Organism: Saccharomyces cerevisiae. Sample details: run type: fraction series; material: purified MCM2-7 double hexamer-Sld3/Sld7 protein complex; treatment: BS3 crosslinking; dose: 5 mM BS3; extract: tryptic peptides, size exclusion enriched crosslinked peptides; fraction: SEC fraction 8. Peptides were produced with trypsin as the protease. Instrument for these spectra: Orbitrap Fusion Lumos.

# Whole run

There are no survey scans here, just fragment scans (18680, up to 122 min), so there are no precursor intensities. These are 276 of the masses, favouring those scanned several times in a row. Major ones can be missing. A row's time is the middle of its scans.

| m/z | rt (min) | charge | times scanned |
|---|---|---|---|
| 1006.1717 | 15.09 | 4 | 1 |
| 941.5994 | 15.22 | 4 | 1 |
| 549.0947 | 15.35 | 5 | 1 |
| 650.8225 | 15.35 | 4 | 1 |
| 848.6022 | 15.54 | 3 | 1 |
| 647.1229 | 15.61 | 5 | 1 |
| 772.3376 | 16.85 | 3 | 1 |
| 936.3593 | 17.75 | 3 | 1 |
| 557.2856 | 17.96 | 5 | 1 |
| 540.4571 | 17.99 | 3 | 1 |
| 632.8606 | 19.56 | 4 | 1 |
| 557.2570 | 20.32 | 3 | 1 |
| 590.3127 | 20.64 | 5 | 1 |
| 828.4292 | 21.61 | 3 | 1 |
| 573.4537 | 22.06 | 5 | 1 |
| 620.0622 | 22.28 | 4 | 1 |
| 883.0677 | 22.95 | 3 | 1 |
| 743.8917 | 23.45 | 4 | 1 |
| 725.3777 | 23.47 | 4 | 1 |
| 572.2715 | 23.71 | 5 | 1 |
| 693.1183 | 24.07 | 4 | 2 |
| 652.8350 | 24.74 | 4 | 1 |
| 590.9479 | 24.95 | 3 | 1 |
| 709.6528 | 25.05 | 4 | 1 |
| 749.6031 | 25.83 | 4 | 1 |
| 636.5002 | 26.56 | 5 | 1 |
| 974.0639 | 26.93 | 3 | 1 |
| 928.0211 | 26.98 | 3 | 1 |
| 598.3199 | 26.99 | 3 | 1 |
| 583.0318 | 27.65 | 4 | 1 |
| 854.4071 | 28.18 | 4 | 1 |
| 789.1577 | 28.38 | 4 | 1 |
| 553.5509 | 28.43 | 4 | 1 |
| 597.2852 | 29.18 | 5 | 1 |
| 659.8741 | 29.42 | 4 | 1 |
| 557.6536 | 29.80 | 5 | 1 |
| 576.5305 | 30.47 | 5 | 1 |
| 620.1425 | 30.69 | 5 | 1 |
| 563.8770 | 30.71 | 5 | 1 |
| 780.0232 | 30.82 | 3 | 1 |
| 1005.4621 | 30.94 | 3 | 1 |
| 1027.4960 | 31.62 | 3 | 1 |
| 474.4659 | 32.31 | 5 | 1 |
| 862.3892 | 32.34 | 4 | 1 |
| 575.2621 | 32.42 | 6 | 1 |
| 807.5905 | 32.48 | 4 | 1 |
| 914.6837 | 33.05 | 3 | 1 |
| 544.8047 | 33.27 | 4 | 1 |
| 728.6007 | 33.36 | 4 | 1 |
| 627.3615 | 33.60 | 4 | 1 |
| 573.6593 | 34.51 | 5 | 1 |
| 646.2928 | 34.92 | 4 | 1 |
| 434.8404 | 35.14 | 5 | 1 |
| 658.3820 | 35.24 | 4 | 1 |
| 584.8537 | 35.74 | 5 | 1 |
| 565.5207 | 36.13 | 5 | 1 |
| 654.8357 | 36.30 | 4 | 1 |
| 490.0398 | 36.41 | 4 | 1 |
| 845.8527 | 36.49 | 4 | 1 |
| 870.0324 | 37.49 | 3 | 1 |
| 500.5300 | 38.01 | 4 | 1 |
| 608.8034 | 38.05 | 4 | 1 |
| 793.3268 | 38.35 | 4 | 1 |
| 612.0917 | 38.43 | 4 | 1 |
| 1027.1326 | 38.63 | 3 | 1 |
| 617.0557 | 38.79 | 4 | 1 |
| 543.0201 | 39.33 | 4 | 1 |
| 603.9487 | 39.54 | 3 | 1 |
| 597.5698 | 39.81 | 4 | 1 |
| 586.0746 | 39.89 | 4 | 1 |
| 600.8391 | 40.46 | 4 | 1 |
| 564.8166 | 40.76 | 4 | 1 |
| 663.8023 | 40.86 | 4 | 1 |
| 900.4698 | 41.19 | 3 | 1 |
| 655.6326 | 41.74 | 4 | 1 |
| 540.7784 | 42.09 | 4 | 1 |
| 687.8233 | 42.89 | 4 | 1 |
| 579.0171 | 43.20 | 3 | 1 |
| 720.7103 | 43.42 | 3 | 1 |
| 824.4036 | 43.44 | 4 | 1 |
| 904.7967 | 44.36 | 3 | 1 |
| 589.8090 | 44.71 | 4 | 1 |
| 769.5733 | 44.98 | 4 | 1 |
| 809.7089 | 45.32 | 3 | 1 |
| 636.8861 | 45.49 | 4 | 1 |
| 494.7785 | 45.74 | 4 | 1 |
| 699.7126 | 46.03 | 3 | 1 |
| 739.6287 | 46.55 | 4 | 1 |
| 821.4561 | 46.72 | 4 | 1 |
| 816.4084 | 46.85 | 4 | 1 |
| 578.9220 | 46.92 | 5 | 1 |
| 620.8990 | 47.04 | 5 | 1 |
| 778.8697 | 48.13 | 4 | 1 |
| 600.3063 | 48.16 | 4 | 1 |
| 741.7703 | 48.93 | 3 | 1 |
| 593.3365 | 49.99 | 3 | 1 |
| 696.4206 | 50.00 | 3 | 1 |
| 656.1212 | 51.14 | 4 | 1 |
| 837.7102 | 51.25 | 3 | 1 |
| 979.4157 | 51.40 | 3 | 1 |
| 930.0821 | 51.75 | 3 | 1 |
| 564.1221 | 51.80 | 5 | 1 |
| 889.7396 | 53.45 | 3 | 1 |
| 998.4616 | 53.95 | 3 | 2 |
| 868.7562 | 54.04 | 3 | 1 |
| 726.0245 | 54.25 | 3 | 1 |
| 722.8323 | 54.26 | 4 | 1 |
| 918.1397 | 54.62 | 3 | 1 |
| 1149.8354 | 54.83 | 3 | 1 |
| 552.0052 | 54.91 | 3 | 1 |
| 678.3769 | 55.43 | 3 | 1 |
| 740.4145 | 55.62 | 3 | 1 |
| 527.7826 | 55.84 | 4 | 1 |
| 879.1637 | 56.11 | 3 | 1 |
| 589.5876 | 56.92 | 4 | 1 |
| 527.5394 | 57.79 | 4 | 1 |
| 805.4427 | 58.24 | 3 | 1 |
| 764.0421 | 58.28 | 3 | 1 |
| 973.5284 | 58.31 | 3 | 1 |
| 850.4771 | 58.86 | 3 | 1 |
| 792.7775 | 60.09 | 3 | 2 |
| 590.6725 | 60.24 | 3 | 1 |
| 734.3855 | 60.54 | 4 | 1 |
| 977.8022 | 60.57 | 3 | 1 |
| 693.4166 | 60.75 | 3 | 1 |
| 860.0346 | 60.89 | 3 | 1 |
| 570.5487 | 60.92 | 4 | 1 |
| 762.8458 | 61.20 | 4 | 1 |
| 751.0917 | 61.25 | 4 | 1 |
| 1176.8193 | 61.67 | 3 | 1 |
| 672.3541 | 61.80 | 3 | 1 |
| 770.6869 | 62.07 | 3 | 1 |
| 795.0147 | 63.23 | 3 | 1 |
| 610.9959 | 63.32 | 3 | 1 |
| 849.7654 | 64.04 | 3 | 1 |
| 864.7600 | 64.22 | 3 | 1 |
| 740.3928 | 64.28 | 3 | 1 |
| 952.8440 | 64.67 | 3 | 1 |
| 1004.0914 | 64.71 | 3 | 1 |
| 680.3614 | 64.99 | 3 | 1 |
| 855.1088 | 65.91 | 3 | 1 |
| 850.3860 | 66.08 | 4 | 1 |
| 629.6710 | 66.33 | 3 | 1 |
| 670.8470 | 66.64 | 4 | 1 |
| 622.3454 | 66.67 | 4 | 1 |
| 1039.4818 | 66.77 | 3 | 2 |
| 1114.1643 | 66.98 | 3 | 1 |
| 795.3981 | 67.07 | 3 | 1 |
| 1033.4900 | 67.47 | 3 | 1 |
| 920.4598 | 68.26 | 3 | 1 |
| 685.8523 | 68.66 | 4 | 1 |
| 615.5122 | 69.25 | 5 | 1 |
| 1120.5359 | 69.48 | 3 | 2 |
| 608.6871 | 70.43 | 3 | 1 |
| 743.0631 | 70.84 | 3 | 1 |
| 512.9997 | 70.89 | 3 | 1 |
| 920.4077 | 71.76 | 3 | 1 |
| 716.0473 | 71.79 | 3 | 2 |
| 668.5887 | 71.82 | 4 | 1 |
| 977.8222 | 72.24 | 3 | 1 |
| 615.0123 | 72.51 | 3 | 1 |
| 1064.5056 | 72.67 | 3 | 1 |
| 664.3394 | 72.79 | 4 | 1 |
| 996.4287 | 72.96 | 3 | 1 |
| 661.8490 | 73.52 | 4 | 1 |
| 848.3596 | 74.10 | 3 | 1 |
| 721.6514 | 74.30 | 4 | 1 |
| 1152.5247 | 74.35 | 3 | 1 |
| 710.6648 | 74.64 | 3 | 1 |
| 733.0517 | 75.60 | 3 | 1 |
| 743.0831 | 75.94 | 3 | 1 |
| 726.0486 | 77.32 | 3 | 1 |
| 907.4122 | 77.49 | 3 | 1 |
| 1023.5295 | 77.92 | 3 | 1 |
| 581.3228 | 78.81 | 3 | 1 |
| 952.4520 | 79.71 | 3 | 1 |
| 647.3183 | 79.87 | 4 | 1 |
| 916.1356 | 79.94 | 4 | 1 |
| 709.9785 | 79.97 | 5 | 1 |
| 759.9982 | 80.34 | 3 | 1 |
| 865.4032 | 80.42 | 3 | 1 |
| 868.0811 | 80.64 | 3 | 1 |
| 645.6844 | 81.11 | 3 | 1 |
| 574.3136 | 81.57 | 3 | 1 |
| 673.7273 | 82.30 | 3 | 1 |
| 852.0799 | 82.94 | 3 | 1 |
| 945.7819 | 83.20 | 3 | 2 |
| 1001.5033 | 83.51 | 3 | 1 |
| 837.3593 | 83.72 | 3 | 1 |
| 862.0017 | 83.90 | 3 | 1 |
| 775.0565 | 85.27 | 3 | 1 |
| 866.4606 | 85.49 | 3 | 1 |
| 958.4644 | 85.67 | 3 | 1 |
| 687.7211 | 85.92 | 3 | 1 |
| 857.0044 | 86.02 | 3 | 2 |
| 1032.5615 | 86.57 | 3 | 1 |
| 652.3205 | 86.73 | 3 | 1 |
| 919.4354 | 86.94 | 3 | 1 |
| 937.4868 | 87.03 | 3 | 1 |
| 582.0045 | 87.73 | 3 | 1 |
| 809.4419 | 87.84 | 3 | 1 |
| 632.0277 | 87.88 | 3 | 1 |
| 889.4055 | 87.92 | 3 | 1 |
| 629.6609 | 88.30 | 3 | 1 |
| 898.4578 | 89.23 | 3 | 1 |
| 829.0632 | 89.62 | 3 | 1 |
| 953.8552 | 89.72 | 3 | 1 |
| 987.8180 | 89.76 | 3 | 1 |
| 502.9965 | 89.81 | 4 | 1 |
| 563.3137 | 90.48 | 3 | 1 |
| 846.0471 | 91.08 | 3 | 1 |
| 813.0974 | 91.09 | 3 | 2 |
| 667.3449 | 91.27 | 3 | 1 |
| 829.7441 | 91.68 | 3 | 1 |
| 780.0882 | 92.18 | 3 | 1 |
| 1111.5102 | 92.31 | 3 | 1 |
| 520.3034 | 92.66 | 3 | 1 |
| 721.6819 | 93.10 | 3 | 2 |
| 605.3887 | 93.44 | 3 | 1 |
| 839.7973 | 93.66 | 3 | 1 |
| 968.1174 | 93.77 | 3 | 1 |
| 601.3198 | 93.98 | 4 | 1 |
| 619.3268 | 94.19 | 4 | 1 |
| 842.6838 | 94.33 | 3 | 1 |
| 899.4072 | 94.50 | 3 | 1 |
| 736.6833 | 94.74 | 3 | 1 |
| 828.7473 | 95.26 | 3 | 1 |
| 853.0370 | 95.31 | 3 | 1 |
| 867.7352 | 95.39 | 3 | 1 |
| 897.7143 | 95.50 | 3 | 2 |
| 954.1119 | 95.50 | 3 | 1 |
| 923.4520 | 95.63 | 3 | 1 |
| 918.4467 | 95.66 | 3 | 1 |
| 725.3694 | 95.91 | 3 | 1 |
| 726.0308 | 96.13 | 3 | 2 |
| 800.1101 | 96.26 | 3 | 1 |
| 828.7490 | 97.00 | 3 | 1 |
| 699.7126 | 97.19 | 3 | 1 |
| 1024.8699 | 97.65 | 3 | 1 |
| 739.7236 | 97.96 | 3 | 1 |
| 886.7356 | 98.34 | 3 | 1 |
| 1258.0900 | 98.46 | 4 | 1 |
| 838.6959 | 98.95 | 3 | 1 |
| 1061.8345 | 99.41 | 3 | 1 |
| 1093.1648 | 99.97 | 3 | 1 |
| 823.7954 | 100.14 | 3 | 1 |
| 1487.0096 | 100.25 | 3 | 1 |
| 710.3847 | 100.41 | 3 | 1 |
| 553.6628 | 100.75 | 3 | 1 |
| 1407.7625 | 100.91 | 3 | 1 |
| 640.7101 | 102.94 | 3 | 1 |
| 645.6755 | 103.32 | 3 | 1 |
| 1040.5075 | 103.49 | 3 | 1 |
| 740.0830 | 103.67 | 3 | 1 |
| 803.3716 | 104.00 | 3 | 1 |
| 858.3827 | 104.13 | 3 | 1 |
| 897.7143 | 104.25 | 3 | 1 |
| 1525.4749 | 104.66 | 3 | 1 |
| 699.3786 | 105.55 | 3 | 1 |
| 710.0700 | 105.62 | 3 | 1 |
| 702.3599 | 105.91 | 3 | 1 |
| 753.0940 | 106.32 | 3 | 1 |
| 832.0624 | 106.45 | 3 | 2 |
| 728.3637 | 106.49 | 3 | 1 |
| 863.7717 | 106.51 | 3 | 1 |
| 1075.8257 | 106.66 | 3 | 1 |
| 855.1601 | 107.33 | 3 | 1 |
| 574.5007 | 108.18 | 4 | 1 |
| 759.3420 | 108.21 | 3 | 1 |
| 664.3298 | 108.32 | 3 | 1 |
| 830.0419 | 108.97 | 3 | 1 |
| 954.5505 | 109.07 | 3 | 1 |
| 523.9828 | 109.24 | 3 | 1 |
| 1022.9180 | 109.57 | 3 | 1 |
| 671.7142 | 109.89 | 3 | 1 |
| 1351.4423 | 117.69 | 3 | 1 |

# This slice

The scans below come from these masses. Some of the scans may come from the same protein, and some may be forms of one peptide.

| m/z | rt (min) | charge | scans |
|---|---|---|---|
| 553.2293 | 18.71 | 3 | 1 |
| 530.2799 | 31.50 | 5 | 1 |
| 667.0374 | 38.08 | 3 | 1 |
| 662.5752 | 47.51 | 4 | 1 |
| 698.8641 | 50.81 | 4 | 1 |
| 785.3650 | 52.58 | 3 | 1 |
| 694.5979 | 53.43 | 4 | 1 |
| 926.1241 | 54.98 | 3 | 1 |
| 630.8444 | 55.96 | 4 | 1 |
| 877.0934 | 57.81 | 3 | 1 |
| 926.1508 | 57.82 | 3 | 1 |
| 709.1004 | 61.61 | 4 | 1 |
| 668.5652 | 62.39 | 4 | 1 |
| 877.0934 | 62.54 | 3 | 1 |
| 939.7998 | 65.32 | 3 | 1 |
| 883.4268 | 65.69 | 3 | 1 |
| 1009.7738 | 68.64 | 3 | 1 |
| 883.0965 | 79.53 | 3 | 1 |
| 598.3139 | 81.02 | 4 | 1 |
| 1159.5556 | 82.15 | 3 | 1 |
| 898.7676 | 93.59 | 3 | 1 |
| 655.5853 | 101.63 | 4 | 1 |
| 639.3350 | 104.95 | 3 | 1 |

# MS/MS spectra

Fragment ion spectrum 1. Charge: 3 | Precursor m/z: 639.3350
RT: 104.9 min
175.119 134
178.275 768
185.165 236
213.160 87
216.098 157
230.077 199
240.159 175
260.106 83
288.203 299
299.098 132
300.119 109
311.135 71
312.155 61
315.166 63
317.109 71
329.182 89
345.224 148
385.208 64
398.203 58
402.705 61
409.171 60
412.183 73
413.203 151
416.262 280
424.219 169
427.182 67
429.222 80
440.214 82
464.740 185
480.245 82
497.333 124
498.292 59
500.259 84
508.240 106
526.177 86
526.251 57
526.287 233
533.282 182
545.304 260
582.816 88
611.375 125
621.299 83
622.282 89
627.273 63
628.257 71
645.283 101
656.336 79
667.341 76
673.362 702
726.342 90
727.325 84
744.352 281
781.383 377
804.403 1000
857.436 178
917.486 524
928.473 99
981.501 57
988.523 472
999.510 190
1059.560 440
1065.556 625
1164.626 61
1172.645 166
Peak labels: 175.119 y1 +R | 288.203 y2 +L | 345.224 y3 +G | 416.262 y4 +A | 545.304 y5 +E | 673.362 y6 +Q | 804.403 y7 +M | 402.705 y7++ | 917.486 y8 +I | 988.523 y9 +A | 1059.560 y10 +A | 1172.645 y11 +I | 230.077 b2 +ND | 317.109 b3 +S | 645.283 b7 | 744.352 b8 +V | 857.436 b9 +I | 928.473 b10 +A | 999.510 b11 +A | 656.336 y6-NH3 | 299.098 b3-H2O | 412.183 b4-H2O | 627.273 b7-H2O | 628.257 b7-NH3 | 726.342 b8-H2O | 727.325 b8-NH3 | 981.501 b11-H2O | 185.165 int(VI-CO) | 213.160 int(VI) | 216.098 int(SGA) | 260.106 int(MQ) | 315.166 int(SGAV) | 329.182 int(LSGA)
Top candidate: NDSLSGAVIAAIMQEAGLR
Match probability: 99%
Source protein: 26S proteasome regulatory subunit 6B homolog (RPT3, P33298)

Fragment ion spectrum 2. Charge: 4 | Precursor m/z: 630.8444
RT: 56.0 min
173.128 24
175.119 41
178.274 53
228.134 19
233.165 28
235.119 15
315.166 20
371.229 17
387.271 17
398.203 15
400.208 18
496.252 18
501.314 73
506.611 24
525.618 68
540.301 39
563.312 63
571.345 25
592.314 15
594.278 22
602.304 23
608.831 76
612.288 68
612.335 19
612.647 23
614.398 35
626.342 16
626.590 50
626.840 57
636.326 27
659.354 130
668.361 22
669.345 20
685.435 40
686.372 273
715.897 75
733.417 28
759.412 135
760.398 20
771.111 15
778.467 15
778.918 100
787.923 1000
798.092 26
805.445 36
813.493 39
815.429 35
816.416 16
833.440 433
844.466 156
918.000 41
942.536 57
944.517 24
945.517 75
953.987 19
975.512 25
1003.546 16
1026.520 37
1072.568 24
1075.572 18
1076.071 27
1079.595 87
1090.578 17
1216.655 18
Peak labels: 175.119 y1 +R | 387.271 y3 +VI | 501.314 y4 +N | 614.398 y5 +I | 685.435 y6 +A | 813.493 y7 +Q | 942.536 y8 +E | 1079.595 y9 +H | 540.301 y9++ | 1216.655 y10 +H | 608.831 y10++ | 659.354 y11++ +T | 715.897 y12++ +L | 759.412 y13++ +S | 506.611 y13+++ | 787.923 y14++ +G | 525.618 y14+++ | 844.466 y15++ +L | 563.312 y15+++ | 918.000 y16++ +F | 612.335 y16+++ | 975.512 y17++ +D | 1075.572 y19++ +SL | 760.398 y20+++ +E | 798.092 y21+++ +I | 371.229 b3 +KIE | 571.345 b5 +SL | 686.372 b6 +D | 833.440 b7 +F | 1003.546 b9 +LG | 1090.578 b10 +S | 612.647 b16+++ | 953.987 b17++ +A | 636.326 b17+++ | 778.918 y14-H2O++ | 668.361 b6-H2O | 669.345 b6-NH3 | 815.429 b7-H2O | 816.416 b7-NH3 | 1072.568 b10-H2O | 805.445 a7 | 626.342 p-H2O++++ | 626.590 p-NH3++++ | 228.134 int(IN) | 626.840 p-NH3++++ iso1 | 1076.071 y19++ iso1
Top candidate: KIESLDFLGSLTHHEQAINVIR
Match probability: 99%
Source protein: Chromatin assembly factor 1 subunit B (CAC2, Q04199)

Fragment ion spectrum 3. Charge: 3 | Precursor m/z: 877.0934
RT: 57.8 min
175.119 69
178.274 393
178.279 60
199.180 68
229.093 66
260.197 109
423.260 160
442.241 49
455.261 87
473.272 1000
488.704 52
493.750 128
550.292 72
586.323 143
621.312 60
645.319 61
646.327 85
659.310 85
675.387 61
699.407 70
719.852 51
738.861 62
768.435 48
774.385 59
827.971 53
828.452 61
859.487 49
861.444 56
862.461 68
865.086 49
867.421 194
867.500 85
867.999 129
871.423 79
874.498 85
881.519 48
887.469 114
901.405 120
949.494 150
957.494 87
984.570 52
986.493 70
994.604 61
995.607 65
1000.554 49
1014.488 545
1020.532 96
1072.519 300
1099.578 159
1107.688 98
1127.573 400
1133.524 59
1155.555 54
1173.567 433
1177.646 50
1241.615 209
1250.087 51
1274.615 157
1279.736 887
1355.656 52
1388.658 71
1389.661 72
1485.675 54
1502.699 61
Peak labels: 260.197 y2 +IK | 423.260 y3 +Y | 586.323 y4 +Y | 699.407 y5 +L | 828.452 y6 +E | 957.494 y7 +E | 1072.519 y8 +D | 1173.567 y9 +T | 1274.615 y10 +T | 1388.658 y11 +N | 1502.699 y12 +N | 867.421 b7 | 1014.488 b8 +F | 1127.573 b9 +I | 1241.615 b10 +N | 621.312 b10++ | 1355.656 b11 +N | 1155.555 y9-H2O | 1485.675 y12-NH3 | 1250.087 y20-NH3++ | 719.852 b12-H2O++ | 199.180 a2 | 986.493 a8 | 1099.578 a9 | 871.423 p-NH3+++ | 229.093 int(NN) | 1389.661 y11 iso1
Top candidate: ILD(-h2o)EREEFINNTTDEELYYIK
Match probability: 30%
Close rivals: ILDEREE(-h2o)FINNTTDEELYYIK 20%; ILDE(-h2o)REEFINNTTDEELYYIK 20%; ILDERE(-h2o)EFINNTTDEELYYIK 20%
The doubt is over which residue is modified.
Source protein: DNA replication licensing factor MCM4 (MCM4, P30665)

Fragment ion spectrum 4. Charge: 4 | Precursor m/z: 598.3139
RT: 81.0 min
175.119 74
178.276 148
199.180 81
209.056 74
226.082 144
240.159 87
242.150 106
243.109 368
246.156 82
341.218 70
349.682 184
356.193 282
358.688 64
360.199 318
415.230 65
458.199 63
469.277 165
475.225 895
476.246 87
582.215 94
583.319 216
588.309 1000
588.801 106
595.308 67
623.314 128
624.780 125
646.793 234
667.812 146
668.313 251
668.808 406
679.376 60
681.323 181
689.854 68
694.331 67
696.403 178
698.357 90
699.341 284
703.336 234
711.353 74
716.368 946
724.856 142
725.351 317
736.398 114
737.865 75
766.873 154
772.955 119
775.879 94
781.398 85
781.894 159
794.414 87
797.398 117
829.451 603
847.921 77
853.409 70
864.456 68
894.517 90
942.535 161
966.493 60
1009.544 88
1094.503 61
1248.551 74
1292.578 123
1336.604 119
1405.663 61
Peak labels: 175.119 y1 +R | 246.156 y2 +A | 360.199 y3 +N | 475.225 y4 +D | 588.309 y5 +I | 716.368 y6 +Q | 358.688 y6++ | 829.451 y7 +L | 415.230 y7++ | 942.535 y8 +L | 668.313 b12++ | 724.856 b13++ +I | 781.398 b14++ +L | 458.199 y4-NH3 | 698.357 y6-H2O | 699.341 y6-NH3 | 349.682 y6-H2O++ | 242.150 int(LQ) | 341.218 int(NIL) | 781.894 b14++ iso1
Top candidate: NKILT(ph)ATVDNANILLQIDNAR
Match probability: 55%
Close rivals: NKILTAT(ph)VDNANILLQIDNAR 35%
The doubt is over which residue is modified.

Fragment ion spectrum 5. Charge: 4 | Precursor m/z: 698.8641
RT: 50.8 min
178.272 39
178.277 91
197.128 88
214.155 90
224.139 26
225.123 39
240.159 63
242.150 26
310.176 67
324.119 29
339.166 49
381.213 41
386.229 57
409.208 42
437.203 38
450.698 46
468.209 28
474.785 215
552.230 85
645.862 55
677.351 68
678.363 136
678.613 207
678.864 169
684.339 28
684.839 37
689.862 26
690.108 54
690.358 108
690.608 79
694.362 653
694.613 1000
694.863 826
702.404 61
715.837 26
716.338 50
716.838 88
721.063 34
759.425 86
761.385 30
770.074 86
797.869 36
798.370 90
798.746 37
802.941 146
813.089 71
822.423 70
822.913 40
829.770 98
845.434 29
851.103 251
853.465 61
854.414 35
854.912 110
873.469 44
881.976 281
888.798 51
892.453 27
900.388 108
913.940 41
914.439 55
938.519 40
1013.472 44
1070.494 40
Peak labels: 310.176 y2 +YK | 381.213 y3 +A | 474.785 y8++ | 645.862 y11++ +NLD | 702.404 y12++ +L | 759.425 y13++ +N | 802.941 y14++ +S | 853.465 y15++ +T | 881.976 y16++ +G | 938.519 y17++ +L | 721.063 y19+++ +RE | 770.074 y20+++ +M(ox) | 813.089 y21+++ +E | 851.103 y22+++ +N | 888.798 y23+++ +L | 242.150 b2 +QL | 873.469 y16-NH3++ | 224.139 b2-H2O | 225.123 b2-NH3 | 339.166 b3-NH3 | 468.209 b4-NH3 | 900.388 b7-NH3 | 450.698 b7-NH3++ | 1013.472 b8-NH3 | 1070.494 b9-NH3 | 913.940 b16-H2O++ | 914.439 b16-NH3++ | 214.155 a2 | 694.362 p-H2O++++ | 694.613 p-NH3++++ | 694.863 p-NH3++++ iso1
Top candidate: QLNEM(ox)RELGTSNLNLDARNLLAYK
Match probability: 99%
Source protein: DNA replication licensing factor MCM4 (MCM4, P30665)

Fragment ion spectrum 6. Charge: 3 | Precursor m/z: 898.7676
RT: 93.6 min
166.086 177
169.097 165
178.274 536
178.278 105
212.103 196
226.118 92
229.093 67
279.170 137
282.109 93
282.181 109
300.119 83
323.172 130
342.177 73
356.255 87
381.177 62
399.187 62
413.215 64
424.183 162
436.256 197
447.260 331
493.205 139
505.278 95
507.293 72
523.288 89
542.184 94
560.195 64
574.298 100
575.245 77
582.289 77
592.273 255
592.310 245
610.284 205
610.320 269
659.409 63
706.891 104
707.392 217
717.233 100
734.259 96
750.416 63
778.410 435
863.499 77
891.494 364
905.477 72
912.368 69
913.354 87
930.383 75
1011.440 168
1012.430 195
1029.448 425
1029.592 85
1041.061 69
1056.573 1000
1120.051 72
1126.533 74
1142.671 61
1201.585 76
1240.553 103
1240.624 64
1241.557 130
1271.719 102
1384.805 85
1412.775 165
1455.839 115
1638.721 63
Peak labels: 166.086 y1 +F | 279.170 y2 +L | 447.260 y4 +PA | 1056.573 y10 | 560.195 b5 | 734.259 b7 +SS | 930.383 b9 +PV | 1029.448 b10 +V | 1240.553 b12 +PN | 1638.721 b16 | 542.184 b5-H2O | 717.233 b7-NH3 | 912.368 b9-H2O | 913.354 b9-NH3 | 1011.440 b10-H2O | 1012.430 b10-NH3 | 282.109 int(PDS-H2O) | 282.181 int(PAL) | 300.119 int(PDS) | 323.172 int(PPQ) | 399.187 int(PDSV) | 424.183 int(PNPD) | 436.256 int(PPQL) | 507.293 int(PVVPN) | 523.288 int(PPQLS) | 610.284 int(PNPDSV) | 610.320 int(PPQLSS) | 1241.557 b12 iso1
Top candidate: EDNNSSSPVVPNPDSVPPQLSSPALF
Match probability: 90%
Source protein: DNA replication licensing factor MCM4 (MCM4, P30665)

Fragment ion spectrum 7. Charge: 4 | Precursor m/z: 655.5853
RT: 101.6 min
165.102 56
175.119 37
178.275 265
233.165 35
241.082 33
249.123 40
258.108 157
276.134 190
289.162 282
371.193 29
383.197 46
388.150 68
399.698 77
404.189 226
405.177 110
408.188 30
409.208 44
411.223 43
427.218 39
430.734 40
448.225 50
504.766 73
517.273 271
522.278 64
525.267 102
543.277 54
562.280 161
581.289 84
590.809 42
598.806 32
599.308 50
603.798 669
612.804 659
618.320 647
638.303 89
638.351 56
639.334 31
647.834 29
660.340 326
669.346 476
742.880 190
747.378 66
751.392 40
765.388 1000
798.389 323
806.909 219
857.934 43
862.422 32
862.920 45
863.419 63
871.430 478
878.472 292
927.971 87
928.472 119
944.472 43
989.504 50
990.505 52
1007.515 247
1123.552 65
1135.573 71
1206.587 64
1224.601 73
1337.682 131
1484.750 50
Peak labels: 175.119 y1 +R | 289.162 y2 +N | 404.189 y3 +D | 517.273 y4 +L | 618.320 y5 +T | 765.388 y6 +F | 383.197 y6++ | 878.472 y7 +L | 1007.515 y8 +E | 1135.573 y9 +Q | 522.278 b4 | 669.346 b5 +F | 798.389 b6 +E | 399.698 b6++ | 448.225 b7++ +P | 504.766 b8++ +I | 1123.552 b9 +D | 562.280 b9++ | 1224.601 b10 +T | 612.804 b10++ | 1337.682 b11 +I | 1484.750 b12 +F | 742.880 b12++ | 806.909 b13++ +Q | 871.430 b14++ +E | 581.289 b14+++ | 927.971 b15++ +L | 747.378 y6-H2O | 430.734 y7-H2O++ | 989.504 y8-H2O | 990.505 b8-H2O | 1206.587 b10-H2O | 603.798 b10-H2O++ | 660.340 b11-H2O++ | 862.422 b14-H2O++ | 862.920 b14-NH3++ | 249.123 int(FT) | 258.108 int(QE) | 276.134 int(FQ) | 371.193 int(QEL) | 405.177 int(FQE) | 427.218 int(PIDT) | 863.419 b14-NH3++ iso1 | 928.472 b15++ iso1
Top candidate: DRLHFEPIDTIFQELFTLDNR
Match probability: 99%
Source protein: Origin recognition complex subunit 3 (ORC3, P54790)

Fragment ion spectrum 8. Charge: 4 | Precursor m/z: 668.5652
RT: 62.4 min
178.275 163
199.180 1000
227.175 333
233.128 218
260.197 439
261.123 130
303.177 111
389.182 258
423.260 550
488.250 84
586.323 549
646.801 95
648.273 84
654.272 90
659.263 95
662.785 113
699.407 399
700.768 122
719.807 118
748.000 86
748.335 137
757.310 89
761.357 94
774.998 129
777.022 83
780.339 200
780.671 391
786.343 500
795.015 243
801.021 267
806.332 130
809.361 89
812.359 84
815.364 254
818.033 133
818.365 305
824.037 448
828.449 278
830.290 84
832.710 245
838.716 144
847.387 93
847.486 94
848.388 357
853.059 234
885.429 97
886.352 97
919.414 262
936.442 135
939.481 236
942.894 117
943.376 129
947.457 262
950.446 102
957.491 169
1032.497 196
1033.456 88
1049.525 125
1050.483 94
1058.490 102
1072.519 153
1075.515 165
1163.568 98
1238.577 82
Peak labels: 260.197 y2 +IK | 423.260 y3 +Y | 586.323 y4 +Y | 699.407 y5 +L | 828.449 y6 +E | 957.491 y7 +E | 1072.519 y8 +D | 227.175 b2 +IL | 780.339 b6 | 939.481 y7-H2O | 199.180 a2
Top candidate: ILDEREEFINNTTDEELYYIK plus an aluminium ion in place of three protons (+23.958 Da), site not determined
Match probability: 40%
Close rivals: something else 60%
Source protein: DNA replication licensing factor MCM4 (MCM4, P30665), if the peptide is right

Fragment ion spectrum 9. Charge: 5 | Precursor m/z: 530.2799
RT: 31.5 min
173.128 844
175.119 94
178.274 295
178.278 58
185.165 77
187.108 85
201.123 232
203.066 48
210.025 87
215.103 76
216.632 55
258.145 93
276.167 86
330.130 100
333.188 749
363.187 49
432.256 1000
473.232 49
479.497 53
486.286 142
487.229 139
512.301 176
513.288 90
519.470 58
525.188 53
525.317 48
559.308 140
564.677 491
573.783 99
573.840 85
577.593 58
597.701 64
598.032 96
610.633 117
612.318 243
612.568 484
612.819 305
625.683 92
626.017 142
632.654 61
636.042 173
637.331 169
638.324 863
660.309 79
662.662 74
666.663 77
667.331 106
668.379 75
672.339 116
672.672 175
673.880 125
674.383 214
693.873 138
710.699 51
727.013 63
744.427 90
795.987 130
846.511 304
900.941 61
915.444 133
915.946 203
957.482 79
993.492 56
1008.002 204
Peak labels: nothing assigned
Top candidate: not identified

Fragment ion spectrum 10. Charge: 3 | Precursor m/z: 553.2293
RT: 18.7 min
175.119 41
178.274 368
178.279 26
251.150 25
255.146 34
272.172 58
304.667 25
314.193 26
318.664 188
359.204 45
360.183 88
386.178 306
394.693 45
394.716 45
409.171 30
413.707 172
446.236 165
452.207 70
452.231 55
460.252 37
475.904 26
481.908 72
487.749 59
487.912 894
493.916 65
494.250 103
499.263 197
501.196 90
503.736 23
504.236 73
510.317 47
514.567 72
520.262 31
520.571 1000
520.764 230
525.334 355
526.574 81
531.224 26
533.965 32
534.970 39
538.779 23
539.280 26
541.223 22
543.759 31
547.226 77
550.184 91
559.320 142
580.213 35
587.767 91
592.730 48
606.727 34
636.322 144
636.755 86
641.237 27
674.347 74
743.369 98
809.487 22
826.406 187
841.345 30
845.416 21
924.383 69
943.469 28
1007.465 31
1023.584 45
Peak labels: 175.119 y1 +R | 272.172 y2 +P | 359.204 y3 +S | 446.236 y4 +S | 559.320 y5 +L | 674.347 y6 +D | 841.345 y7 +S(ph) | 580.213 y9++ +HT(ph) | 636.755 y10++ +I | 386.178 b3 +RND | 499.263 b4 +I | 636.322 b5 +H | 318.664 b5++ | 409.171 b6++ +T(ph) | 550.184 b8++ +S(ph)D | 606.727 b9++ +L | 255.146 y2-NH3 | 743.369 y7-H3PO4 | 924.383 y8-H3PO4 | 531.224 y9-H3PO4++ | 587.767 y10-H3PO4++ | 360.183 b6-H3PO4++ | 501.196 b8-H3PO4++ | 641.237 b10-H2O++ | 520.571 p-H3PO4+++ | 547.226 p-H2O+++ | 251.150 int(IH)
Top candidate: RNDIHT(ph)S(ph)DLSSPR
Match probability: 99%
Source protein: DNA replication licensing factor MCM4 (MCM4, P30665)

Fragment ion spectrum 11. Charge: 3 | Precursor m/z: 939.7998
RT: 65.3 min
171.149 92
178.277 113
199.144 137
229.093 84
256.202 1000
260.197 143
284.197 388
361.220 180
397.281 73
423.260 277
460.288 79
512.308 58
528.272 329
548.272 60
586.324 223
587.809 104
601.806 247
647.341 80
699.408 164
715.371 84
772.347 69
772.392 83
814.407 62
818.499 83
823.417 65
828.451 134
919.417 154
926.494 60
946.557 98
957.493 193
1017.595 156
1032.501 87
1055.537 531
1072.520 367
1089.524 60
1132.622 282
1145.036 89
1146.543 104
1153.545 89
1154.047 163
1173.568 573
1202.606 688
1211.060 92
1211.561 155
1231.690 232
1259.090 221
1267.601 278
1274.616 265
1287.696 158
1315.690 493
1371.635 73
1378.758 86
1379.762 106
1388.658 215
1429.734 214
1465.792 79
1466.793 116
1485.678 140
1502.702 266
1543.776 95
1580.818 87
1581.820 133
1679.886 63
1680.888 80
Peak labels: 260.197 y2 +IK | 423.260 y3 +Y | 586.324 y4 +Y | 699.408 y5 +L | 828.451 y6 +E | 957.493 y7 +E | 1072.520 y8 +D | 1173.568 y9 +T | 1274.616 y10 +T | 1388.658 y11 +N | 1502.702 y12 +N | 1153.545 y18++ | 1211.060 y19++ +D | 1267.601 y20++ +L | 284.197 b2 +K(ac)I | 397.281 b3 +L | 199.144 b3++ | 512.308 b4 +D | 926.494 b7 +ERE | 1055.537 b8 +E | 528.272 b8++ | 1202.606 b9 +F | 601.806 b9++ | 1315.690 b10 +I | 1429.734 b11 +N | 715.371 b11++ | 1543.776 b12 +N | 772.392 b12++ | 1371.635 y11-NH3 | 1485.678 y12-NH3 | 1145.036 y18-NH3++ | 1259.090 y20-NH3++ | 814.407 b13-NH3++ | 256.202 a2 | 1287.696 a10 | 229.093 int(NN) | 1154.047 y18++ iso1 | 1211.561 y19++ iso1
Top candidate: K(ac)ILDEREEFINNTTDEELYYIK
Match probability: 90%
Source protein: DNA replication licensing factor MCM4 (MCM4, P30665)

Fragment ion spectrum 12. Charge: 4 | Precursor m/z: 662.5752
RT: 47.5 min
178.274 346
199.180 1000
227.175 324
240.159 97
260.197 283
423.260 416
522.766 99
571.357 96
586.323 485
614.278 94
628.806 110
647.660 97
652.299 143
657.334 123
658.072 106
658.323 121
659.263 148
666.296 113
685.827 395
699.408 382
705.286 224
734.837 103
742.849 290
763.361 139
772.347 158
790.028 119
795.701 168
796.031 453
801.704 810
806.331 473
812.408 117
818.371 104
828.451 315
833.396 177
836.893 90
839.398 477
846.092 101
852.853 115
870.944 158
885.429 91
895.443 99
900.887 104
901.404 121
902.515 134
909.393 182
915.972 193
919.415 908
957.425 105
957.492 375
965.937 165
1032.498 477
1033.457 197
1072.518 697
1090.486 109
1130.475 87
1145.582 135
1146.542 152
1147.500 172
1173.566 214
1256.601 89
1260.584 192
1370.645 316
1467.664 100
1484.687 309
Against scan 11, this peptide measures about 170.11 Da lighter. Shared peaks include scan 11's y2, y3, y4, y5, y6, y7, y8 and y9. Shifted by that mass: that scan's b3 to 227.175 (b2 here), b8 to 885.429 (b7 here), b9 to 1032.498 (b8 here), b10 to 1145.582 (b9 here).
Peak labels: 260.197 y2 +IK | 423.260 y3 +Y | 586.323 y4 +Y | 699.408 y5 +L | 828.451 y6 +E | 957.492 y7 +E | 1072.518 y8 +D | 1173.566 y9 +T | 227.175 b2 +IL | 885.429 b7 | 1032.498 b8 +F | 1145.582 b9 +I | 1256.601 y10-H2O | 628.806 y10-H2O++ | 1370.645 y11-H2O | 685.827 y11-H2O++ | 1484.687 y12-H2O | 742.849 y12-H2O++ | 836.893 b14-H2O++ | 965.937 b16-H2O++ | 199.180 a2 | 658.072 p-H2O++++ | 658.323 p-NH3++++
Top candidate: ILDEREEFINNTTDEELYYIK
Match probability: 99%
Source protein: DNA replication licensing factor MCM4 (MCM4, P30665)

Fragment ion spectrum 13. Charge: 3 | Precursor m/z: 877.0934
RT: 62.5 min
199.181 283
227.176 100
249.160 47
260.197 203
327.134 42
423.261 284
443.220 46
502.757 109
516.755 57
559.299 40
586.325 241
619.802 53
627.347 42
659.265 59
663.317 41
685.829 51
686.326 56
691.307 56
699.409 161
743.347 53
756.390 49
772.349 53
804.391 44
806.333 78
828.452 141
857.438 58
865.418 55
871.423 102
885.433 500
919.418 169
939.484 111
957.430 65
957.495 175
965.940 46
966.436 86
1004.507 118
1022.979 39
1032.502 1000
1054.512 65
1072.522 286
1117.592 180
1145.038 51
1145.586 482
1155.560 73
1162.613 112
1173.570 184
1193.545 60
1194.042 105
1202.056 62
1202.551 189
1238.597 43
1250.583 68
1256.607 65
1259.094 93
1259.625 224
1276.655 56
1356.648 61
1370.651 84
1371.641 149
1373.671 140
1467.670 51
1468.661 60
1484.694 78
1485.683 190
Compared with scan 12, the neutral mass is about 18.01 Da lighter. The peaks in common include scan 12's y2, y3, y4, y5, y6, y7, y8 and y9.
Peak labels: 260.197 y2 +IK | 423.261 y3 +Y | 586.325 y4 +Y | 699.409 y5 +L | 828.452 y6 +E | 957.495 y7 +E | 1072.522 y8 +D | 1173.570 y9 +T | 1256.607 y10 +T(-h2o) | 1370.651 y11 +N | 685.829 y11++ | 1484.694 y12 +N | 1202.056 y19++ | 227.176 b2 +IL | 627.347 b5 +DER | 756.390 b6 +E | 885.433 b7 +E | 443.220 b7++ | 1032.502 b8 +F | 516.755 b8++ | 1145.586 b9 +I | 1259.625 b10 +N | 1373.671 b11 +N | 965.940 b16++ | 939.484 y7-H2O | 1054.512 y8-H2O | 1155.560 y9-H2O | 1238.597 y10-H2O | 619.802 y10-H2O++ | 1467.670 y12-NH3 | 1193.545 y19-NH3++ | 1356.648 b11-NH3 | 957.430 b16-NH3++ | 199.181 a2 | 857.438 a7 | 1004.507 a8 | 1117.592 a9 | 871.423 p-NH3+++ | 327.134 int(YY) | 686.326 y11++ iso1 | 966.436 b16++ iso1 | 1194.042 y19-NH3++ iso1 | 1468.661 y12-NH3 iso1
Top candidate: ILDEREEFINNT(-h2o)TDEELYYIK
Match probability: 80%
Close rivals: ILDEREEFINNTT(-h2o)DEELYYIK 10%
The doubt is over which residue is modified.
Source protein: DNA replication licensing factor MCM4 (MCM4, P30665)

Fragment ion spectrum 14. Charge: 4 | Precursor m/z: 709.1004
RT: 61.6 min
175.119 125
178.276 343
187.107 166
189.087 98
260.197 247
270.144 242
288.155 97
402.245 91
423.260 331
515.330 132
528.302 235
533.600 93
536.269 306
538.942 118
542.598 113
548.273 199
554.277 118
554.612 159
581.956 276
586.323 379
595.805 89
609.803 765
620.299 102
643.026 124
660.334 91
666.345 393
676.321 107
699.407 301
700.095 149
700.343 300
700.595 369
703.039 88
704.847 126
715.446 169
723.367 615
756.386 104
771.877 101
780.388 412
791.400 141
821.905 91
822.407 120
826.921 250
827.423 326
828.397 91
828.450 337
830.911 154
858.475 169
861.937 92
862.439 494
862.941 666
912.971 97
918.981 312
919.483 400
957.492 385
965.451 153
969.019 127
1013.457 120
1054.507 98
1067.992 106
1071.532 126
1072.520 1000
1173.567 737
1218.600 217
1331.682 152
Compared with scan 11, the neutral mass is about 15.99 Da heavier. Recurring here: that scan's y2, y3, y4, y5, y6, y7, y8 and y9. Shifted by that mass, divided by the ion's charge: that scan's b4 to 528.302, b8 to 1071.532, b8++ to 536.269, b9 to 1218.600, b9++ to 609.803.
Peak labels: 260.197 y2 +IK | 423.260 y3 +Y | 586.323 y4 +Y | 699.407 y5 +L | 828.450 y6 +E | 957.492 y7 +E | 1072.520 y8 +D | 1173.567 y9 +T | 528.302 b4 | 1071.532 b8 | 536.269 b8++ | 1218.600 b9 +F | 609.803 b9++ | 1331.682 b10 +I | 666.345 b10++ | 723.367 b11++ +N | 780.388 b12++ +N | 830.911 b13++ +T | 554.277 b13+++ | 1067.992 b17++ | 1054.507 b8-NH3 | 771.877 b12-NH3++ | 821.905 b13-H2O++ | 704.847 p-NH3++++ | 554.612 b13+++ iso1 | 822.407 b13-H2O++ iso1
Top candidate: K(cm)ILDEREEFINNTTDEELYYIK
Match probability: 75%
Close rivals: something else 25%
Source protein: DNA replication licensing factor MCM4 (MCM4, P30665), if the peptide is right

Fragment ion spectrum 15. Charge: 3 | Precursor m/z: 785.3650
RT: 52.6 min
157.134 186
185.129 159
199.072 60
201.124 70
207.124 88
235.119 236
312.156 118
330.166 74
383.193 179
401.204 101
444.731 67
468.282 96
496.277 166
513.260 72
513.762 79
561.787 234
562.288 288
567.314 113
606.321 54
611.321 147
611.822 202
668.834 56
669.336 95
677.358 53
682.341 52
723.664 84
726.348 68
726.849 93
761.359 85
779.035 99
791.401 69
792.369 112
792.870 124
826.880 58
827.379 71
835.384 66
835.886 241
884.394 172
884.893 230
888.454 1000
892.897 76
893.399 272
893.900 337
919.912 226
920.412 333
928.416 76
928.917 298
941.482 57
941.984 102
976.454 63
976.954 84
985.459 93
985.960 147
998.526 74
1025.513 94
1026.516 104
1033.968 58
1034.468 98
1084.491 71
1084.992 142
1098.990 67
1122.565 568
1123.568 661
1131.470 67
Peak labels: nothing assigned
Top candidate: no confident match

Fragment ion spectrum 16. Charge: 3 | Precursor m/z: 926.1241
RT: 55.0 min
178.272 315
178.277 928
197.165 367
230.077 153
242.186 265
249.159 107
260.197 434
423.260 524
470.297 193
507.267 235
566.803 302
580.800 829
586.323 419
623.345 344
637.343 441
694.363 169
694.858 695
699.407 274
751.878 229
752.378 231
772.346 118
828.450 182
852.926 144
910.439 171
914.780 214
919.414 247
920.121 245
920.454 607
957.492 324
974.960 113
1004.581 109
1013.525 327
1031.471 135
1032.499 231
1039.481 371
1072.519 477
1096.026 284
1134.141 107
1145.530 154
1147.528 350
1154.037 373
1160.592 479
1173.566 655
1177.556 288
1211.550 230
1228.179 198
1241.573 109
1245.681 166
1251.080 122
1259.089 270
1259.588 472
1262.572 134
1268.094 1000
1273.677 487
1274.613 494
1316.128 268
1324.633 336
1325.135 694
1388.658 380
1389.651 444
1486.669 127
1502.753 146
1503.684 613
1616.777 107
Against scan 11, the neutral mass is about 41.03 Da lighter. Recurring here: that scan's y3, y4, y5, y6, y7, y8, y9 and y10. Shifted by that mass, divided by the ion's charge: that scan's b12 to 1502.753, b12++ to 751.878.
Peak labels: 260.197 y2 +IK | 423.260 y3 +Y | 586.323 y4 +Y | 699.407 y5 +L | 828.450 y6 +E | 957.492 y7 +E | 1072.519 y8 +D | 1173.566 y9 +T | 1274.613 y10 +T | 1389.651 y11 +N(deam) | 1503.684 y12 +N | 1616.777 y13 +I | 1154.037 y18++ | 1211.550 y19++ +D | 1268.094 y20++ +L | 1324.633 y21++ +I | 242.186 b2 +KI | 470.297 b4 +LD | 1013.525 b8 | 507.267 b8++ | 1160.592 b9 +F | 580.800 b9++ | 1273.677 b10 +I | 637.343 b10++ | 694.363 b11++ +N | 1502.753 b12 +N(deam) | 751.878 b12++ | 852.926 b14++ +TT | 910.439 b15++ +D | 974.960 b16++ +E | 1039.481 b17++ +E | 1096.026 b18++ +L | 1177.556 b19++ +Y | 1259.089 b20++ +Y | 1486.669 y12-NH3 | 1145.530 y18-NH3++ | 1259.588 y20-NH3++ | 1316.128 y21-NH3++ | 1245.681 a10 | 920.121 p-H2O+++ | 920.454 p-NH3+++ | 230.077 int(NN(deam)) | 752.378 b12++ iso1 | 1325.135 y21++ iso1
Top candidate: KILDEREEFINN(deam)TTDEELYYIK
Match probability: 70%
Close rivals: KILDEREEFIN(deam)NTTDEELYYIK 25%
The doubt is over which residue is modified.
Source protein: DNA replication licensing factor MCM4 (MCM4, P30665)

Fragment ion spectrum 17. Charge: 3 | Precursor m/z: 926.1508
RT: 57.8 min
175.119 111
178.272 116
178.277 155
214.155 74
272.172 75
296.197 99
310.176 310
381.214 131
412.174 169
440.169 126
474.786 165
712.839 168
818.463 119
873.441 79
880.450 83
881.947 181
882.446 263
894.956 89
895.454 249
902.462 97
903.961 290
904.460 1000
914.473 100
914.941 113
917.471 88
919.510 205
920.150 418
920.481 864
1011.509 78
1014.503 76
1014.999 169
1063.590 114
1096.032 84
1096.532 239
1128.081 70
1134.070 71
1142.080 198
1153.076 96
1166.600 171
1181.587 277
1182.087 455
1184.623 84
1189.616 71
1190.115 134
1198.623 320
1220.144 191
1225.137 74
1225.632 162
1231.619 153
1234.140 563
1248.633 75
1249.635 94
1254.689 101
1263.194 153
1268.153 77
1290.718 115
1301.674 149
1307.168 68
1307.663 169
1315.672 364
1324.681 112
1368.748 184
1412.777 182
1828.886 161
Against scan 5, this peptide measures about 16.00 Da lighter. The peaks in common include scan 5's y2, y3 and y8++.
Peak labels: 310.176 y2 +YK | 381.214 y3 +A | 474.786 y8++ | 1063.590 y9 +D | 1290.718 y11 +NL | 1268.153 y22++ | 1014.503 b8 | 1828.886 b16 | 914.941 b16++ | 1142.080 b20++ | 1198.623 b21++ +L | 1234.140 b22++ +A | 1315.672 b23++ +Y | 1189.616 b21-H2O++ | 1190.115 b21-NH3++ | 1225.137 b22-H2O++ | 1225.632 b22-NH3++ | 1307.168 b23-NH3++ | 214.155 a2 | 920.150 p-H2O+++ | 920.481 p-NH3+++ | 1307.663 b23-NH3++ iso1
Top candidate: QLNEMRELGTSNLNLDARNLLAYK
Match probability: 90%
Source protein: DNA replication licensing factor MCM4 (MCM4, P30665)

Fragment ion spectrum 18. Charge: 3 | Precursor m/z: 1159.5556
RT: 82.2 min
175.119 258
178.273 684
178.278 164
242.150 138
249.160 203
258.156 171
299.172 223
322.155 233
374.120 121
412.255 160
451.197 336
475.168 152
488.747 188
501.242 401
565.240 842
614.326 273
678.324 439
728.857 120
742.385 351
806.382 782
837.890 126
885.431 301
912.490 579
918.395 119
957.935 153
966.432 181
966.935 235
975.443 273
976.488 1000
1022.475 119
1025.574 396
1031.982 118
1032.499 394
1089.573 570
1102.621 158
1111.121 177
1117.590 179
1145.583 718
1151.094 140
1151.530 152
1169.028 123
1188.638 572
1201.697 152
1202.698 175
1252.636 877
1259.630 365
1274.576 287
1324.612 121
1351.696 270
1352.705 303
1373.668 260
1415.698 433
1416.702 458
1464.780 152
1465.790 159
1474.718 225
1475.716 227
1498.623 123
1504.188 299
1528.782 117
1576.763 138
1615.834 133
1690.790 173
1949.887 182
Relative to scan 12, the neutral mass is about 829.37 Da heavier. Recurring here: scan 12's b7, b8 and b9. Shifted by that mass: scan 12's y2 to 1089.573 (y8 here), y3 to 1252.636 (y9 here), y4 to 1415.698 (y10 here), y5 to 1528.782 (y11 here).
Peak labels: 175.119 y1 +R | 322.155 y2 +M(ox) | 451.197 y3 +E | 565.240 y4 +N | 678.324 y5 +L | 806.382 y6 +Q | 976.488 y7 +K(ac) | 488.747 y7++ | 1089.573 y8 +I | 1252.636 y9 +Y | 1415.698 y10 +Y | 1528.782 y11 +L | 885.431 b7 | 1032.499 b8 +F | 1145.583 b9 +I | 1259.630 b10 +N | 1373.668 b11 +N | 1474.718 b12 +T | 1690.790 b14 +TD | 258.156 y2-CH4SO | 501.242 y4-CH4SO | 614.326 y5-CH4SO | 742.385 y6-CH4SO | 912.490 y7-CH4SO | 1025.574 y8-CH4SO | 1188.638 y9-CH4SO | 1351.696 y10-CH4SO | 1464.780 y11-CH4SO | 728.857 b12-H2O++ | 966.432 b16-NH3++ | 1022.475 b17-H2O++ | 1117.590 a9 | 242.150 int(QL) | 299.172 int(K(ac)Q) | 374.120 int(DEE) | 412.255 int(IK(ac)Q) | 475.168 int(TDEE) | 966.935 b16-NH3++ iso1 | 1352.705 y10-CH4SO iso1 | 1416.702 y10 iso1 | 1465.790 y11-CH4SO iso1 | 1475.716 b12 iso1
Top candidate: ILDEREEFINNTTDEELYYIK(ac)QLNEM(ox)R
Match probability: 90%
Source protein: DNA replication licensing factor MCM4 (MCM4, P30665)

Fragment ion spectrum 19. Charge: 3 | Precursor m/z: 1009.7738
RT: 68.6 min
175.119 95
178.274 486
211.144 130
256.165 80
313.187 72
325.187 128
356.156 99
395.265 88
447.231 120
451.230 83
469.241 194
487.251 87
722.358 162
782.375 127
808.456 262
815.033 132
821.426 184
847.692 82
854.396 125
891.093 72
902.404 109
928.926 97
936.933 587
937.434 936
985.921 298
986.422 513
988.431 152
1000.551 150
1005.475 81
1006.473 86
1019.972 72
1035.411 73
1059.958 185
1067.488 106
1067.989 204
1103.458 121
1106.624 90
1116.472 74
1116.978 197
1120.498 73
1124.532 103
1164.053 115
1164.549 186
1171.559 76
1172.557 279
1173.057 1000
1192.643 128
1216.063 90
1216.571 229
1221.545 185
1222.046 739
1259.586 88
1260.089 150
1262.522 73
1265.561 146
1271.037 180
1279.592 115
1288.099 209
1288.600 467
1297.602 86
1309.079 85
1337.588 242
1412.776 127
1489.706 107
Peak labels: 175.119 y1 +R | 447.231 y4 +SQG | 722.358 y6 +FQ | 821.426 y7 +V | 1103.458 y9 +S(ph)D | 256.165 b3 +AAI | 313.187 b4 +G | 487.251 b6 +SS | 1005.475 y9-H3PO4 | 1120.498 y10-H3PO4 | 985.921 y17-H3PO4++ | 1116.472 y19-H3PO4++ | 1221.545 y21-H3PO4++ | 469.241 b6-H2O | 986.422 y17-H3PO4++ iso1 | 1006.473 y9-H3PO4 iso1 | 1116.978 y19-H3PO4++ iso1 | 1222.046 y21-H3PO4++ iso1
Top candidate: AAIGSSPLNFPS(ph)SSQRQN(deam)S(ph)DVFQSQGR isolated at M+1
Match probability: 85%
Close rivals: something else 15%
Source protein: DNA replication licensing factor MCM4 (MCM4, P30665)

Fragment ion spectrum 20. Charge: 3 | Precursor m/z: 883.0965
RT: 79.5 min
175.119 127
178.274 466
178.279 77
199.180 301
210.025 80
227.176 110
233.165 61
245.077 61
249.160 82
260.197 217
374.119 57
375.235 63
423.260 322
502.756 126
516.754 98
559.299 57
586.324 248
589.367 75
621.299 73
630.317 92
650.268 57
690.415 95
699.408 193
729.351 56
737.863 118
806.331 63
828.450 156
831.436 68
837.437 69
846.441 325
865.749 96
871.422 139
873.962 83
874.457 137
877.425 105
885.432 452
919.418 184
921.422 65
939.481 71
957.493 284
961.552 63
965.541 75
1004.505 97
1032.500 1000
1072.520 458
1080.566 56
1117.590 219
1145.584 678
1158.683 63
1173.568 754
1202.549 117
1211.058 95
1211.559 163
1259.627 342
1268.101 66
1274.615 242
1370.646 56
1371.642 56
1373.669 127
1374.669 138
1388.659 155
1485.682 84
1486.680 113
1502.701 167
The same neutral mass as scan 12, at another charge, but 32 min later. Recurring here: scan 12's y2, y3, y4, y5, y6, y7, y8 and y9.
Peak labels: 260.197 y2 +IK | 423.260 y3 +Y | 586.324 y4 +Y | 699.408 y5 +L | 828.450 y6 +E | 957.493 y7 +E | 1072.520 y8 +D | 1173.568 y9 +T | 1274.615 y10 +T | 1388.659 y11 +N | 1502.701 y12 +N | 1211.058 y19++ | 227.176 b2 +IL | 885.432 b7 | 1032.500 b8 +F | 516.754 b8++ | 1145.584 b9 +I | 1259.627 b10 +N | 630.317 b10++ | 1373.669 b11 +N | 737.863 b12++ +T | 939.481 y7-H2O | 1370.646 y11-H2O | 1371.642 y11-NH3 | 1485.682 y12-NH3 | 1202.549 y19-NH3++ | 729.351 b12-NH3++ | 199.180 a2 | 1004.505 a8 | 1117.590 a9 | 877.425 p-NH3+++ | 245.077 int(DE) | 374.119 int(DEE) | 1211.559 y19++ iso1 | 1374.669 b11 iso1 | 1486.680 y12-NH3 iso1
Top candidate: ILDEREEFINNTTDEELYYIK
Match probability: 99%
Source protein: DNA replication licensing factor MCM4 (MCM4, P30665)

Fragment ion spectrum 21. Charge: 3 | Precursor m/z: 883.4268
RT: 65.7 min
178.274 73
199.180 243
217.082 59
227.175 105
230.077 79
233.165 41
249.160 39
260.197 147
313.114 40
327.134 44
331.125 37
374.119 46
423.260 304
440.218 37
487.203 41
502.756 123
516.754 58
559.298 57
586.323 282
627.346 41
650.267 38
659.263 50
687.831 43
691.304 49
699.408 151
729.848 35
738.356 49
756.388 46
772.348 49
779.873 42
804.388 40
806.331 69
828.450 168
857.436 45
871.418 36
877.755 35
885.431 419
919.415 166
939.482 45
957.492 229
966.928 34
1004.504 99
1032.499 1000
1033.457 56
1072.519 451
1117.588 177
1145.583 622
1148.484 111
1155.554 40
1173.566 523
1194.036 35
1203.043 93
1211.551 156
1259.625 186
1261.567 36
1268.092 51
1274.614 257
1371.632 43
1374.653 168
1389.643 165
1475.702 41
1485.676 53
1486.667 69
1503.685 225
Compared with scan 12, this peptide measures about 0.99 Da heavier. Recurring here: that scan's y2, y3, y4, y5, y6, y7, y8 and y9.
Peak labels: 260.197 y2 +IK | 423.260 y3 +Y | 586.323 y4 +Y | 699.408 y5 +L | 828.450 y6 +E | 957.492 y7 +E | 1072.519 y8 +D | 1173.566 y9 +T | 1274.614 y10 +T | 1389.643 y11 +N(deam) | 1503.685 y12 +N | 1211.551 y19++ | 1268.092 y20++ +L | 227.175 b2 +IL | 627.346 b5 +DER | 756.388 b6 +E | 885.431 b7 +E | 1032.499 b8 +F | 516.754 b8++ | 1145.583 b9 +I | 1259.625 b10 +N | 1374.653 b11 +N(deam) | 687.831 b11++ | 1475.702 b12 +T | 738.356 b12++ | 939.482 y7-H2O | 1155.554 y9-H2O | 1371.632 y11-H2O | 1485.676 y12-H2O | 1486.667 y12-NH3 | 1203.043 y19-NH3++ | 729.848 b12-NH3++ | 779.873 b13-H2O++ | 966.928 b16-NH3++ | 199.180 a2 | 857.436 a7 | 1004.504 a8 | 1117.588 a9 | 877.755 p-NH3+++ | 217.082 int(N(deam)T) | 230.077 int(NN(deam)) | 313.114 int(NN(deam)T-H2O) | 327.134 int(YY) | 331.125 int(NN(deam)T) | 374.119 int(DEE) | 440.218 int(LYY) | 487.203 int(DEEL)
Top candidate: ILDEREEFINN(deam)TTDEELYYIK
Match probability: 98%
Source protein: DNA replication licensing factor MCM4 (MCM4, P30665)

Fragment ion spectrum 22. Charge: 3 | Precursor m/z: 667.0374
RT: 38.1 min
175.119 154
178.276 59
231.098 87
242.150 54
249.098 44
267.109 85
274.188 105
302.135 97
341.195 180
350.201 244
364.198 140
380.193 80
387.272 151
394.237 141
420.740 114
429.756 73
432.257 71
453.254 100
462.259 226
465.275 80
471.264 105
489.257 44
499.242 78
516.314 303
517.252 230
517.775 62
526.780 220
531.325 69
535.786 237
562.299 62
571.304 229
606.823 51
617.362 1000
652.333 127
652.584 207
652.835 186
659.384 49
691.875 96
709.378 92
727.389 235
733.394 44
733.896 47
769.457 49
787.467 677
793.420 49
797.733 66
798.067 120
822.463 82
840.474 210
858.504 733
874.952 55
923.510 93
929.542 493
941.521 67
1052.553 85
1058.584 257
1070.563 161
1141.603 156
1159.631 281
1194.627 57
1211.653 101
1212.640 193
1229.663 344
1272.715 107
Peak labels: nothing assigned
Top candidate: unknown

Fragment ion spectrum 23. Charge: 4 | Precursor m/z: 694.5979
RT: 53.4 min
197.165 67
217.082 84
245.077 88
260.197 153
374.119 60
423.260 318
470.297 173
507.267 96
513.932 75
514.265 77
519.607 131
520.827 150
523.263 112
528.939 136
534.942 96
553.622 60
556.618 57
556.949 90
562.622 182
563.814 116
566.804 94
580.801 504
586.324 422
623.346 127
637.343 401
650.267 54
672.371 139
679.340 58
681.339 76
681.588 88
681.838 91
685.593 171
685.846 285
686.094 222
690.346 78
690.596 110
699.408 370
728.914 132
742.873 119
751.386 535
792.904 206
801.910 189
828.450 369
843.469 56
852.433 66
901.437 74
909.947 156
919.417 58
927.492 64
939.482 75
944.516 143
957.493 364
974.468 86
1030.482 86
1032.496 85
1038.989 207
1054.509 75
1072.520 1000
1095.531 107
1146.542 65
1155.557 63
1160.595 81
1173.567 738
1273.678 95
Compared with scan 11, this peptide measures about 42.02 Da lighter. Shared peaks include that scan's y2, y3, y4, y5, y6, y7, y8 and y9. Moved by the same mass, divided by the ion's charge: that scan's b4 to 470.297, b8++ to 507.267, b9 to 1160.595, b9++ to 580.801, b10 to 1273.678.
Peak labels: 260.197 y2 +IK | 423.260 y3 +Y | 586.324 y4 +Y | 699.408 y5 +L | 828.450 y6 +E | 957.493 y7 +E | 1072.520 y8 +D | 1173.567 y9 +T | 470.297 b4 | 507.267 b8++ | 1160.595 b9 +F | 580.801 b9++ | 1273.678 b10 +I | 637.343 b10++ | 751.386 b12++ +NN | 801.910 b13++ +T | 534.942 b13+++ | 852.433 b14++ +T | 909.947 b15++ +D | 974.468 b16++ +E | 1038.989 b17++ +E | 1095.531 b18++ +L | 939.482 y7-H2O | 1054.509 y8-H2O | 1155.557 y9-H2O | 685.846 b11-NH3++ | 742.873 b12-NH3++ | 792.904 b13-H2O++ | 901.437 b15-NH3++ | 1030.482 b17-NH3++ | 690.346 p-NH3++++ | 217.082 int(TD) | 245.077 int(DE) | 374.119 int(DEE) | 514.265 int(LDER) | 690.596 p-NH3++++ iso1
Top candidate: KILDEREEFINNTTDEELYYIK
Match probability: 99%
Source protein: DNA replication licensing factor MCM4 (MCM4, P30665)

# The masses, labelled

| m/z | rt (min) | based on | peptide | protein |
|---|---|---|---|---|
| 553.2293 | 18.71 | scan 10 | RNDIHT(ph)S(ph)DLSSPR | MCM4 |
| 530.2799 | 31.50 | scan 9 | unknown | - |
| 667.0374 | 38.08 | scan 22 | unknown | - |
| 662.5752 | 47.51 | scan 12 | ILDEREEFINNTTDEELYYIK | MCM4 |
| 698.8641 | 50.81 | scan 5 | QLNEM(ox)RELGTSNLNLDARNLLAYK | MCM4 |
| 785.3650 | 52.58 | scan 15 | unknown | - |
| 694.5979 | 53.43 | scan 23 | KILDEREEFINNTTDEELYYIK | MCM4 |
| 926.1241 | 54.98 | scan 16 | KILDEREEFINN(deam)TTDEELYYIK (site uncertain) | MCM4 |
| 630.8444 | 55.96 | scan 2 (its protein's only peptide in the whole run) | KIESLDFLGSLTHHEQAINVIR | CAC2 (rests on one peptide) |
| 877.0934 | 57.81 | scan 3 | ILD(-h2o)EREEFINNTTDEELYYIK (site uncertain) | MCM4 |
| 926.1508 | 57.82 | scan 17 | QLNEMRELGTSNLNLDARNLLAYK | MCM4 |
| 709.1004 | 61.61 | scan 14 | K(cm)ILDEREEFINNTTDEELYYIK (uncertain) | MCM4, if the peptide is right |
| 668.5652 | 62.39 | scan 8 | ILDEREEFINNTTDEELYYIK and an aluminium ion in place of three protons (+23.958 Da), position not fixed by the fragments (only a guess) | MCM4, if the peptide is right |
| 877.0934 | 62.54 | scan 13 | ILDEREEFINNT(-h2o)TDEELYYIK (site uncertain) | MCM4 |
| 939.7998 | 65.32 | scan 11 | K(ac)ILDEREEFINNTTDEELYYIK | MCM4 |
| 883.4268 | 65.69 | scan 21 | ILDEREEFINN(deam)TTDEELYYIK | MCM4 |
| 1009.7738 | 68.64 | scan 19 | AAIGSSPLNFPS(ph)SSQRQN(deam)S(ph)DVFQSQGR isolated at M+1 | MCM4 |
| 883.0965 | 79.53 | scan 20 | ILDEREEFINNTTDEELYYIK | MCM4 |
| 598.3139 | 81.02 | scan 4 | NKILT(ph)ATVDNANILLQIDNAR (site uncertain) | - |
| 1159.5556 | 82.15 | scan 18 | ILDEREEFINNTTDEELYYIK(ac)QLNEM(ox)R | MCM4 |
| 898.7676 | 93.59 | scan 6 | EDNNSSSPVVPNPDSVPPQLSSPALF | MCM4 |
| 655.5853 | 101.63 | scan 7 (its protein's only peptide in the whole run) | DRLHFEPIDTIFQELFTLDNR | ORC3 (rests on one peptide) |
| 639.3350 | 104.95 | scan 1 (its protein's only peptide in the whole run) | NDSLSGAVIAAIMQEAGLR | RPT3 (rests on one peptide) |

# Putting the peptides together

- Scans 3, 5, 6, 10, 11, 12, 13, 16, 17, 18, 19, 20, 21 and 23: 7 peptides of DNA replication licensing factor MCM4 (MCM4, P30665). These scans cover residues 11-36, 64-90, 135-147 and 207-252 of its 933 residues. Scans 8 and 14 may belong here too.